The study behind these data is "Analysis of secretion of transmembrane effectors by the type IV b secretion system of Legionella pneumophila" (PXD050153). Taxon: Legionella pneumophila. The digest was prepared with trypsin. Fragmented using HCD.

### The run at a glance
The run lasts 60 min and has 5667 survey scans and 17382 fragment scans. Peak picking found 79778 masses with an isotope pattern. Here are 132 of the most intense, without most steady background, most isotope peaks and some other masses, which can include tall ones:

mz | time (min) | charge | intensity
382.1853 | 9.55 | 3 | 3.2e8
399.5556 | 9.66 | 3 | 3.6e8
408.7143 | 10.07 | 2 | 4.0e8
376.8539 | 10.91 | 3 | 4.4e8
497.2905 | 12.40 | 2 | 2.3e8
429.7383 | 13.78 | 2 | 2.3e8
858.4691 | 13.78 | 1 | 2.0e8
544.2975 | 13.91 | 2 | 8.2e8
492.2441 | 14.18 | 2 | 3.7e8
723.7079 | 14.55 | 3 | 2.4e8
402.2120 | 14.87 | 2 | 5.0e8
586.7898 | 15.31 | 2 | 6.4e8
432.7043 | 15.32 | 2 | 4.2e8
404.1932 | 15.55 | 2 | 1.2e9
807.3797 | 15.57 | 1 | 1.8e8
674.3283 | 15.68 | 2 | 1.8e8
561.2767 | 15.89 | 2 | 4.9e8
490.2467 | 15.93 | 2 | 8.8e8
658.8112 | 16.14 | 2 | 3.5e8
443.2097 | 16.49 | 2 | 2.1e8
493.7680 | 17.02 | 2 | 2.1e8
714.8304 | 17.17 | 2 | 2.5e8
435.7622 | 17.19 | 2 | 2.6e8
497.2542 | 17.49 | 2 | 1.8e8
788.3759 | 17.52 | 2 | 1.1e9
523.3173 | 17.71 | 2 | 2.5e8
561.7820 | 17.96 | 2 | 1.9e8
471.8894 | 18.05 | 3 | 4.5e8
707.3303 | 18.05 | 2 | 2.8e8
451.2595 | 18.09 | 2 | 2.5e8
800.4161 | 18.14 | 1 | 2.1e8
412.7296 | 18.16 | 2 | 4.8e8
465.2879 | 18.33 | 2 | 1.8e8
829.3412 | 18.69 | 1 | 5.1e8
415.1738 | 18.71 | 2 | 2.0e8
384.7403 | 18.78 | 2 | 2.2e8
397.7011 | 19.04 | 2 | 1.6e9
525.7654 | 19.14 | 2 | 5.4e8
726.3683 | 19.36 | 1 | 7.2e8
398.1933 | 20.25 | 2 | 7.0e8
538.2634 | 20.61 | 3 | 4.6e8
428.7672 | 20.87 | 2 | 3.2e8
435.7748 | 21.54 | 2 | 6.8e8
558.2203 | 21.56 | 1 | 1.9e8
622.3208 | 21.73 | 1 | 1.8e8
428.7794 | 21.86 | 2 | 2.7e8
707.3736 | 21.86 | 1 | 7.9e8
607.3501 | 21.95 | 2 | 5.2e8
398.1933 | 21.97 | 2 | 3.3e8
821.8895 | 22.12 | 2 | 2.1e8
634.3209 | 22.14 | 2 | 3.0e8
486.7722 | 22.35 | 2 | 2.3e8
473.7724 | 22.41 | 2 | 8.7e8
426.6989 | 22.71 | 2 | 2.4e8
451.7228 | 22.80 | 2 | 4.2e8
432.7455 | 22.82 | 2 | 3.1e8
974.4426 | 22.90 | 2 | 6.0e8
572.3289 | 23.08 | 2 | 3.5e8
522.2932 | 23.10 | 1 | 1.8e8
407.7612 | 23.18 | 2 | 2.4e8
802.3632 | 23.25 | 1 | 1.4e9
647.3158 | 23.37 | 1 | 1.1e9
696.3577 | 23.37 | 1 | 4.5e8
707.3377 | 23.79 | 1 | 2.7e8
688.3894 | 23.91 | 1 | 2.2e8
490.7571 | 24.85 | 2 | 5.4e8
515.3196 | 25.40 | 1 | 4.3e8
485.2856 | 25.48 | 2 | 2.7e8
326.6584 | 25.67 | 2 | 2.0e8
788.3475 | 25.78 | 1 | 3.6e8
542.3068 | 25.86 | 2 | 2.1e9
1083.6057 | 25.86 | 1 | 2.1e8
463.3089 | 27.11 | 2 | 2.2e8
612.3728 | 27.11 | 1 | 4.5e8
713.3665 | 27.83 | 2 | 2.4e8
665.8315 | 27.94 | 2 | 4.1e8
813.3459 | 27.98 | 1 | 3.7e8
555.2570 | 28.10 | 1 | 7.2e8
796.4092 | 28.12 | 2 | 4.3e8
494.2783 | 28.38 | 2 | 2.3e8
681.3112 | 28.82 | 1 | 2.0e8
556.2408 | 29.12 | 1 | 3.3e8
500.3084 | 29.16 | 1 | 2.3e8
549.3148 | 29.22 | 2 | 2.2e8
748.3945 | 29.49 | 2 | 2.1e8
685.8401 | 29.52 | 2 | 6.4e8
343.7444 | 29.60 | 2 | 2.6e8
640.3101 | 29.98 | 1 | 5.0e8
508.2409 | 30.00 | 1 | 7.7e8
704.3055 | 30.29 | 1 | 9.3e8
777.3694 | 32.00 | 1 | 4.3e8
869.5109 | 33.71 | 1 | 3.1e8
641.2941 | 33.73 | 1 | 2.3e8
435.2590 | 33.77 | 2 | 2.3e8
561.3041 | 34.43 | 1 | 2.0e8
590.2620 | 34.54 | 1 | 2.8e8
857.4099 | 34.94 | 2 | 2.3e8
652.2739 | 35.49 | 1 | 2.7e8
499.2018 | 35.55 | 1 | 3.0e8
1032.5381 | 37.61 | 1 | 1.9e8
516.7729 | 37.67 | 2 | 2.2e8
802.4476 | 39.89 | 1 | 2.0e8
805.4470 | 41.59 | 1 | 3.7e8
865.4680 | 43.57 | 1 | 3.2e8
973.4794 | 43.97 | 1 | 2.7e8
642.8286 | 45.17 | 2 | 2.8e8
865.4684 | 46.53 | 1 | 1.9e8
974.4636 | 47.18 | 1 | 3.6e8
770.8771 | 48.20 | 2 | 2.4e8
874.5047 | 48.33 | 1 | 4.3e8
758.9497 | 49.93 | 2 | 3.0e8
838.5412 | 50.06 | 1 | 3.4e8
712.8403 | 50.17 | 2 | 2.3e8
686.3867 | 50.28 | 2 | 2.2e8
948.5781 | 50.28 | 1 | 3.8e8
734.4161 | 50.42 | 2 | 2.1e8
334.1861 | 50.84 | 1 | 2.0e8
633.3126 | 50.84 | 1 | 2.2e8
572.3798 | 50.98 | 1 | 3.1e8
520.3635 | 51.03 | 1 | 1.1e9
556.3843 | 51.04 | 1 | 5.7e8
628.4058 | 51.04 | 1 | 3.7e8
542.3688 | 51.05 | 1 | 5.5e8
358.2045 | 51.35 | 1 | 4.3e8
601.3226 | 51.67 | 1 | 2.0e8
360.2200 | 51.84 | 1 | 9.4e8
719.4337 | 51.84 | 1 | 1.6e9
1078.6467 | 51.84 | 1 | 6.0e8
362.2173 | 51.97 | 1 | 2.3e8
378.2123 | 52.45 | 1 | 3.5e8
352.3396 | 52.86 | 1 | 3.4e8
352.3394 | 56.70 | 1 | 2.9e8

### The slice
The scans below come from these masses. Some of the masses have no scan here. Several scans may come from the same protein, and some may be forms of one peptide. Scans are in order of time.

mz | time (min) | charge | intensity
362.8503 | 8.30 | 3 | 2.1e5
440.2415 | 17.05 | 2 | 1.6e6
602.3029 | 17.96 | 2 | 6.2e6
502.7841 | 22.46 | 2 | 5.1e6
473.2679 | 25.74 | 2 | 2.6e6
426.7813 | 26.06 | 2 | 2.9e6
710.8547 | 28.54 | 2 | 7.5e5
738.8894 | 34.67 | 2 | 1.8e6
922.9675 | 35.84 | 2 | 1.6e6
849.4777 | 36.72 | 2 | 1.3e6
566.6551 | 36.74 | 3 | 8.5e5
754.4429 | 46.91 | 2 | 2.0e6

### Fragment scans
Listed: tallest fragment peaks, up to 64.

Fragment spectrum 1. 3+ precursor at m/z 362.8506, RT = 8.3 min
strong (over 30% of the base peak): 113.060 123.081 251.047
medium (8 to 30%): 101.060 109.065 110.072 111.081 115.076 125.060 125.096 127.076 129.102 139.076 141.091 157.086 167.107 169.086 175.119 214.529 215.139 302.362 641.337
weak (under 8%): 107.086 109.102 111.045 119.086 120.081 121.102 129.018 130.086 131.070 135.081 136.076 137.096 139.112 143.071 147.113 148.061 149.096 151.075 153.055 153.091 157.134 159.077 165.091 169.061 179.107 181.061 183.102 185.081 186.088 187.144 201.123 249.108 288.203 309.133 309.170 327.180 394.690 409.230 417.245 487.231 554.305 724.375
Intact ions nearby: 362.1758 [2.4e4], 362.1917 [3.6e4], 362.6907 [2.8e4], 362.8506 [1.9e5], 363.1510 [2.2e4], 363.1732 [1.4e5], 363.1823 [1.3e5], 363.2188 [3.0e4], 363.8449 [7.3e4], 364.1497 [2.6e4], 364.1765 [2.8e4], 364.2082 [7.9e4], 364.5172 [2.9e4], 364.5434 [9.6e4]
Sequence: IANM[+15.9949]SHEIR - 90%
Source protein: histidine kinase (C3928_09640, A0A2S6EYP8)
Annotated peaks: 110.072 imm(H); 157.134 a2; 175.119 y1; 288.203 y2; 394.690 y6(2+); 417.245 y3; 487.231 y8(2+); 554.305 y4; 641.337 y5; 724.375 y6-64

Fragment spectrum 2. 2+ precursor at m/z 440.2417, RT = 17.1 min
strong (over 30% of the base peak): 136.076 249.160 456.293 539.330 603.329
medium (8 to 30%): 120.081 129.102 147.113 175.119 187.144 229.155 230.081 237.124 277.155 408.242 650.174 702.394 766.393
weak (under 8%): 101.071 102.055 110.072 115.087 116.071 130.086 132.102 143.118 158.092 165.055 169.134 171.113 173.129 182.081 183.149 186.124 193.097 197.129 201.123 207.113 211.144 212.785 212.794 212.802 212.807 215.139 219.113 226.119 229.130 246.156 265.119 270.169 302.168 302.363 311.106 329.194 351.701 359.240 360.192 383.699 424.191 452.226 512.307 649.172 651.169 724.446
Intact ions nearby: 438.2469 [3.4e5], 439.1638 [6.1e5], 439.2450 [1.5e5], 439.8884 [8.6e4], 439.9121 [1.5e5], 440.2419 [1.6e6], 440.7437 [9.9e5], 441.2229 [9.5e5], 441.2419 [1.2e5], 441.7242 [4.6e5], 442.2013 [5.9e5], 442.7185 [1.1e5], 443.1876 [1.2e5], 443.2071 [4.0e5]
Sequence: IYM[+15.9949]PIAR - 99%
Source protein: histidine kinase (C3928_09640, A0A2S6EYP8)
Annotated peaks: 136.076 imm(Y); 158.092 y1-17; 175.119 y1; 183.149 int. PI-28; 211.144 int. PI; 229.130 y2-17; 246.156 y2; 249.160 a2; 270.169 y5-64(2+); 277.155 b2; 302.168 y5(2+); 311.106 int. YM[+15.9949]; 351.701 y6-64(2+); 359.240 y3; 360.192 b3-64; 383.699 y6(2+); 408.242 prec-64(2+); 424.191 b3; 456.293 y4; 539.330 y5-64; 603.329 y5; 702.394 y6-64; 766.393 y6

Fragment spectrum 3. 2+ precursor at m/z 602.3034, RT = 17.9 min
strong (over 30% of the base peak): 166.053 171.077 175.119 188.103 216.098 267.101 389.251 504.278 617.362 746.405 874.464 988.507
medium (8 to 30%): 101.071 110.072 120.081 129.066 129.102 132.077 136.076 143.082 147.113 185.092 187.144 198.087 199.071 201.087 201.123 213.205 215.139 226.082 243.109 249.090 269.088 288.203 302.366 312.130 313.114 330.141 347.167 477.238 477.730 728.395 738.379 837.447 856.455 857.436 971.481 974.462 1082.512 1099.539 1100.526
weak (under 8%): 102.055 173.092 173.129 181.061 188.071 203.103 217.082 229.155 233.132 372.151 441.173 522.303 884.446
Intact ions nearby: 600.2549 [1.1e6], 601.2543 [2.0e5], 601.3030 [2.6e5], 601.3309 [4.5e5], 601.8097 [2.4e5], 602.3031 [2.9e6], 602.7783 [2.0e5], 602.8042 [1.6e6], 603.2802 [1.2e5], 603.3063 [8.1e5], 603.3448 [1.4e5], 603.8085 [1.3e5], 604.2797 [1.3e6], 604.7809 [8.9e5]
Sequence: NTNQELDTLR - 99%
Source protein: histidine kinase (C3928_09640, A0A2S6EYP8)
Annotated peaks: 101.071 imm(Q); 102.055 imm(E); 175.119 y1; 187.144 int. TL-28; 188.103 a2; 198.087 b2-18; 199.071 b2-17; 215.139 int. TL; 216.098 b2; 217.082 int. DT; 243.109 int. NQ; 288.203 y2; 312.130 b3-18; 313.114 b3-17; 330.141 b3; 372.151 int. NQE; 389.251 y3; 441.173 b4-17; 504.278 y4; 617.362 y5; 728.395 y6-18; 746.405 y6; 856.455 y7-18; 857.436 y7-17; 874.464 y7; 971.481 y8-17; 988.507 y8

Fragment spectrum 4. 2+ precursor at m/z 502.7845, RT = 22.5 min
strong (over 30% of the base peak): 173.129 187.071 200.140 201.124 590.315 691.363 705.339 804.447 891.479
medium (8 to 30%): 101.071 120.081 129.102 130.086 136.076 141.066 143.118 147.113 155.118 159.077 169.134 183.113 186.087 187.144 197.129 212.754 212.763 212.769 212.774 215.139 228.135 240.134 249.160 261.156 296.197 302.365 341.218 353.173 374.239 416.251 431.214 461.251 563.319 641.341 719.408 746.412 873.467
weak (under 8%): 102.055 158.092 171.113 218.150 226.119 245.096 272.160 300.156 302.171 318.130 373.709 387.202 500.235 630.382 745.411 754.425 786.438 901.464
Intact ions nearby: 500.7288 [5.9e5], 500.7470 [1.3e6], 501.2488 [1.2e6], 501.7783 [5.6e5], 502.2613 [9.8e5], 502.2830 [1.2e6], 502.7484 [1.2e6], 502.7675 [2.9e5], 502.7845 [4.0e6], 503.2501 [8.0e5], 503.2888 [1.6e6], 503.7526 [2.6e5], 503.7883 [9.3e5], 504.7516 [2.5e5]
Sequence: ISLTSEINK - 99%
Source protein: histidine kinase (C3928_09640, A0A2S6EYP8)
Annotated peaks: 102.055 imm(E); 129.102 y1-18; 130.086 y1-17; 147.113 y1; 173.129 a2; 183.113 b2-18; 187.144 int. LT-28; 197.129 int. LT-18; 200.140 int. IN-28; 201.124 b2; 215.139 int. LT; 228.135 int. IN; 261.156 y2; 296.197 b3-18; 302.171 int. SLT; 318.130 int. TSE; 374.239 y3; 431.214 int. LTSE; 590.315 y5; 691.363 y6; 786.438 y7-18; 804.447 y7; 873.467 y8-18; 891.479 y8

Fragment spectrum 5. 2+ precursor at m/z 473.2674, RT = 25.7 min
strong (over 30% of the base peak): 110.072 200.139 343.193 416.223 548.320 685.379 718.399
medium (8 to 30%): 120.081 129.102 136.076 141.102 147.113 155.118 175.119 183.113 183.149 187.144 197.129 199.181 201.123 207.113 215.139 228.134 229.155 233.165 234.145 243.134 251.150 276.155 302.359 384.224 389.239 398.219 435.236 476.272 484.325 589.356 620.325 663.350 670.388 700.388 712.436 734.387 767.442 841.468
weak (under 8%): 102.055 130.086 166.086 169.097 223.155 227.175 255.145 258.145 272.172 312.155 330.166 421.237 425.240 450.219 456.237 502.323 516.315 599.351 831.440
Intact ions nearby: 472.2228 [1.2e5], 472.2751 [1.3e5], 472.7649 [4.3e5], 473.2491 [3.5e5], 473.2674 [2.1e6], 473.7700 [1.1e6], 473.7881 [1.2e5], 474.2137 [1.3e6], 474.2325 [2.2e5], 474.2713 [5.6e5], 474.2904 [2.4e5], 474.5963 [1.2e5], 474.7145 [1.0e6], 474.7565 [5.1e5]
Sequence: NIELSLEK - 99%
Source protein: histidine kinase (C3928_09640, A0A2S6EYP8)
Annotated peaks: 102.055 imm(E); 129.102 y1-18; 130.086 y1-17; 147.113 y1; 200.139 a2; 228.134 b2; 258.145 y2-18; 276.155 y2; 312.155 int. ELS-18; 330.166 int. ELS; 389.239 y3; 476.272 y4; 589.356 y5; 700.388 y6-18; 718.399 y6

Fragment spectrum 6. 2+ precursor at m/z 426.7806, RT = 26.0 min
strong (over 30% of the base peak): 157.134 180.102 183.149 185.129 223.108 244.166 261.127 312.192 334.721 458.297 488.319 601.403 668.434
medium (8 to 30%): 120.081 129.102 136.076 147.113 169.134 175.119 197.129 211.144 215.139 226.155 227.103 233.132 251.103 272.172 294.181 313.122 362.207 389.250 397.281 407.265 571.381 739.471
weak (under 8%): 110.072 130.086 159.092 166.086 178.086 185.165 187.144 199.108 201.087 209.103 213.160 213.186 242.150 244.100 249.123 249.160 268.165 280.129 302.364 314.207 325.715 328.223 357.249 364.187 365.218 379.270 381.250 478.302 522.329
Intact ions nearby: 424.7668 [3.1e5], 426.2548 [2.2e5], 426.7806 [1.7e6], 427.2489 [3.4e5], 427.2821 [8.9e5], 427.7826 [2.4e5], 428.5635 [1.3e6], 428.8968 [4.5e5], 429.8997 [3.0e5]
Sequence: IAPITIPK - 99%
Source protein: histidine kinase (C3928_09640, A0A2S6EYP8)
Annotated peaks: 129.102 y1-18; 130.086 y1-17; 147.113 y1; 157.134 a2; 185.129 b2; 226.155 y2-18; 244.166 y2; 294.181 int. PIT-18; 312.192 int. PIT; 325.715 y6-18(2+); 328.223 int. ITI; 334.721 y6(2+); 357.249 y3; 458.297 y4; 478.302 b5-18; 522.329 int. PITIP; 571.381 y5; 668.434 y6; 739.471 y7

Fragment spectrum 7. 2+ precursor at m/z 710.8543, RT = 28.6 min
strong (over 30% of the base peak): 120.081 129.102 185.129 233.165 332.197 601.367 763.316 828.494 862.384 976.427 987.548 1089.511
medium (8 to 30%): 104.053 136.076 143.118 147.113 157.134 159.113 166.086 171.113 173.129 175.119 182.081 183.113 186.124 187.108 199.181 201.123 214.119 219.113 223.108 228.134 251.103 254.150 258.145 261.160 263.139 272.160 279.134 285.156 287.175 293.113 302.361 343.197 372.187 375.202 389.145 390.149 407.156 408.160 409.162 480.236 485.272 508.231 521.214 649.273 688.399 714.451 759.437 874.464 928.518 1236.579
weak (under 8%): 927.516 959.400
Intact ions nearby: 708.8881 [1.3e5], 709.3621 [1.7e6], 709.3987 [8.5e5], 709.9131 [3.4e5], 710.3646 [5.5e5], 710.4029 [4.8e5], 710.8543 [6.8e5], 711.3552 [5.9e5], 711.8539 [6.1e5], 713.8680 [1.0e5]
Sequence: IAFINVNQGC[+57.0215]ER - 99%
Source protein: histidine kinase (C3928_09640, A0A2S6EYP8)
Annotated peaks: 120.081 imm(F); 157.134 a2; 175.119 y1; 185.129 b2; 332.197 b3; 375.202 int. FIN; 521.214 y4; 649.273 y5; 763.316 y6; 862.384 y7; 959.400 y8-17; 976.427 y8; 1089.511 y9; 1236.579 y10

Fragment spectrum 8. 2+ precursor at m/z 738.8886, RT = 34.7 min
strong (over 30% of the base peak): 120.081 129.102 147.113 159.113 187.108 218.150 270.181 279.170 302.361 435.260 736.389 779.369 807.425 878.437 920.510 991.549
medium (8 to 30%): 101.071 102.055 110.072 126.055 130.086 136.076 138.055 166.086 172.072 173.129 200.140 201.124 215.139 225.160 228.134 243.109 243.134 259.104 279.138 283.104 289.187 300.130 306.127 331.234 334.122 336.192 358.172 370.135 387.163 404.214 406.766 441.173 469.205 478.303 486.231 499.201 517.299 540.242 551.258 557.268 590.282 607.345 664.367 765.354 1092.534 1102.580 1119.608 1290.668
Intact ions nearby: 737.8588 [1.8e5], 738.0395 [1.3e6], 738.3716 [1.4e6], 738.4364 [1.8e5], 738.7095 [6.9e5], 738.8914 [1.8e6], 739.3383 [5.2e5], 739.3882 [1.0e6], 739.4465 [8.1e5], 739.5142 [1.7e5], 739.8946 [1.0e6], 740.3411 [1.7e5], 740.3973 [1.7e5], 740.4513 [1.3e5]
Sequence: VSGNQALAEEFLAK - 99%
Source protein: histidine kinase (C3928_09640, A0A2S6EYP8)
Annotated peaks: 101.071 imm(Q); 102.055 imm(E); 120.081 imm(F); 129.102 y1-18; 130.086 y1-17; 147.113 y1; 159.113 a2; 172.072 int. GN; 187.108 b2; 200.140 y2-18; 201.124 y2-17; 218.150 y2; 243.109 int. NQ; 259.104 int. SGN; 300.130 int. GNQ; 331.234 y3; 358.172 b4; 387.163 int. SGNQ; 404.214 y7(2+); 469.205 b5-17; 478.303 y4; 486.231 b5; 540.242 b6-17; 557.268 b6; 607.345 y5; 736.389 y6; 807.425 y7; 920.510 y8; 991.549 y9; 1102.580 y10-17; 1119.608 y10; 1290.668 y12

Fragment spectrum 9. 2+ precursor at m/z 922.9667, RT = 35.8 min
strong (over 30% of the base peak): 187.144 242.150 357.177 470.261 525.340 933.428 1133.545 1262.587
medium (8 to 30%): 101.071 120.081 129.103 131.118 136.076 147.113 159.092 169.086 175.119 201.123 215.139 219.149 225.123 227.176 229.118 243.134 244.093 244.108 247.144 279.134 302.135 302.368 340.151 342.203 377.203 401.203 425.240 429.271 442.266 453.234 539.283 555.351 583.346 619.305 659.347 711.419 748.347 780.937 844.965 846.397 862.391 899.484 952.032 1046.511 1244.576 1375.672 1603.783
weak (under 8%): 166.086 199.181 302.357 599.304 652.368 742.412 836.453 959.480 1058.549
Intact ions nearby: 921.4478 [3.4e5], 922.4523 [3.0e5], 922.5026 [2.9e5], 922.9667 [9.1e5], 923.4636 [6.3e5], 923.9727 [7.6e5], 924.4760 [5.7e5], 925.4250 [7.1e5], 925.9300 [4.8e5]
Sequence: LQDLIESIANENQTEK - 99%
Source protein: histidine kinase (C3928_09640, A0A2S6EYP8)
Annotated peaks: 101.071 imm(Q); 129.103 y1-18; 147.113 y1; 199.181 int. LI-28; 201.123 int. SI; 215.139 int. IE-28; 225.123 b2-17; 227.176 int. LI; 229.118 int. DL; 242.150 b2; 243.134 int. IE; 244.093 int. QD; 340.151 b3-17; 342.203 int. DLI; 357.177 b3; 377.203 y3; 401.203 int. ESIA; 442.266 a4; 453.234 b4-17; 470.261 b4; 555.351 a5; 583.346 b5; 619.305 y5; 748.347 y6; 862.391 y7; 933.428 y8; 1046.511 y9; 1133.545 y10; 1244.576 y11-18; 1262.587 y11; 1375.672 y12; 1603.783 y14

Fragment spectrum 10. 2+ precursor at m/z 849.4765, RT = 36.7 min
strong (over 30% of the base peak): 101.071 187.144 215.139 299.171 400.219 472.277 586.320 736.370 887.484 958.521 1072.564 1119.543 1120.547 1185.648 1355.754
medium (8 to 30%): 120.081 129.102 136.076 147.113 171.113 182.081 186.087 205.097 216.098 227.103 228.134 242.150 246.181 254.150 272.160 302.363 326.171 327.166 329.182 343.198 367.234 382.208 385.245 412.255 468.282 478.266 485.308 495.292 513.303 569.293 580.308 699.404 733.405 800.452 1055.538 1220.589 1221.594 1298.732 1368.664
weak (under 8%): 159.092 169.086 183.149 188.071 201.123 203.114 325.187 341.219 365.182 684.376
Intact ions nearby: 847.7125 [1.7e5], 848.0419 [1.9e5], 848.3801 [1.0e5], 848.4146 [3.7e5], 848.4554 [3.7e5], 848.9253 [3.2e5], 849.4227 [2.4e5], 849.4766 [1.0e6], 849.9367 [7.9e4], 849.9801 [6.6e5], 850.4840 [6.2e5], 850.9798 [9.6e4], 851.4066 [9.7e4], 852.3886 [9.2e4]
Sequence: TLQGLINASTINPEVK - 99%
Source protein: histidine kinase (C3928_09640, A0A2S6EYP8)
Annotated peaks: 101.071 imm(Q); 129.102 y1-18; 147.113 y1; 171.113 int. GL; 186.087 int. QG; 187.144 a2; 215.139 b2; 227.103 int. PE; 228.134 int. IN; 242.150 int. LQ; 246.181 y2; 299.171 int. LQG; 325.187 b3-18; 326.171 b3-17; 329.182 int. TIN; 341.219 int. LIN; 343.198 b3; 382.208 b4-18; 400.219 b4; 412.255 int. LQGL; 472.277 y4; 485.308 a5; 495.292 b5-18; 513.303 b5; 569.293 y5-17; 586.320 y5; 699.404 y6; 733.405 y14-18(2+); 800.452 y7; 887.484 y8; 958.521 y9; 1055.538 y10-17; 1072.564 y10; 1185.648 y11; 1298.732 y12; 1355.754 y13

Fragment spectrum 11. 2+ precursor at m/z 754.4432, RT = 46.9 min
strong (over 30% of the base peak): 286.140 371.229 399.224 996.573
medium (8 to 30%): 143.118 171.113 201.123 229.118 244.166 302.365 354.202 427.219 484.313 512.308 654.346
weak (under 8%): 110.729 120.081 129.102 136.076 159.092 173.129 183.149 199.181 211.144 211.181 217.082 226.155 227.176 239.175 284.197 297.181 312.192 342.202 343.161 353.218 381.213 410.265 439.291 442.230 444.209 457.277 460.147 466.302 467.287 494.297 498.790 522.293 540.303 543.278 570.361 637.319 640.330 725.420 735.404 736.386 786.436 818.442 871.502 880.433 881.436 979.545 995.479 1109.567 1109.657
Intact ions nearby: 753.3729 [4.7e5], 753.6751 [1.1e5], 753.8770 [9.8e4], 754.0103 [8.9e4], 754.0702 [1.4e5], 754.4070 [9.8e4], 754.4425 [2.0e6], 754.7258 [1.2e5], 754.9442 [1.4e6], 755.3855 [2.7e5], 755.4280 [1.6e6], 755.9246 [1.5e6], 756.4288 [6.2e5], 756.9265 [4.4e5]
Sequence: GIDLIPITDINVPK - 99%
Source protein: histidine kinase (C3928_09640, A0A2S6EYP8)
Annotated peaks: 129.102 y1-18; 143.118 a2; 171.113 b2; 183.149 int. IP-28; 199.181 int. LI-28; 201.123 int. ID-28; 211.144 int. IP; 217.082 int. TD; 226.155 y2-18; 227.176 int. LI; 229.118 int. ID; 244.166 y2; 286.140 b3; 312.192 int. PIT; 342.202 int. IDL; 343.161 int. DIN; 371.229 a4; 381.213 b4-18; 399.224 b4; 427.219 int. PITD; 442.230 int. DINV; 444.209 int. TDIN; 457.277 y4; 484.313 a5; 494.297 b5-18; 498.790 y9(2+); 512.308 b5; 540.303 int. PITDI; 570.361 y5; 654.346 int. PITDIN; 786.436 y7; 979.545 y9-17; 996.573 y9; 1109.657 y10

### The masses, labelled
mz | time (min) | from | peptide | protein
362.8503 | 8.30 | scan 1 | IANM[+15.9949]SHEIR | histidine kinase (A0A2S6EYP8)
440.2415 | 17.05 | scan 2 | IYM[+15.9949]PIAR | histidine kinase (A0A2S6EYP8)
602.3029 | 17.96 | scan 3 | NTNQELDTLR | histidine kinase (A0A2S6EYP8)
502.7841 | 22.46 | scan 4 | ISLTSEINK | histidine kinase (A0A2S6EYP8)
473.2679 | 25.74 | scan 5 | NIELSLEK | histidine kinase (A0A2S6EYP8)
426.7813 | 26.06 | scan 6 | IAPITIPK | histidine kinase (A0A2S6EYP8)
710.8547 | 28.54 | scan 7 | IAFINVNQGC[+57.0215]ER | histidine kinase (A0A2S6EYP8)
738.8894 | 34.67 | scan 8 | VSGNQALAEEFLAK | histidine kinase (A0A2S6EYP8)
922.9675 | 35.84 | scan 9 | LQDLIESIANENQTEK | histidine kinase (A0A2S6EYP8)
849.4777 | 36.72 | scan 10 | TLQGLINASTINPEVK | histidine kinase (A0A2S6EYP8)
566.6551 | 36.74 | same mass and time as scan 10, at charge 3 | TLQGLINASTINPEVK | histidine kinase (A0A2S6EYP8)
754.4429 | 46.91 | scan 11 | GIDLIPITDINVPK | histidine kinase (A0A2S6EYP8)

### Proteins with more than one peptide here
- Scans 1, 2, 3, 4, 5, 6, 7, 8, 9, 10 and 11: 11 peptides of histidine kinase (C3928_09640, A0A2S6EYP8). These scans cover residues 68-83, 131-138, 207-213, 281-288, 302-310, 392-405, 505-513, 589-600, 643-668 and 810-823 of its 910 residues.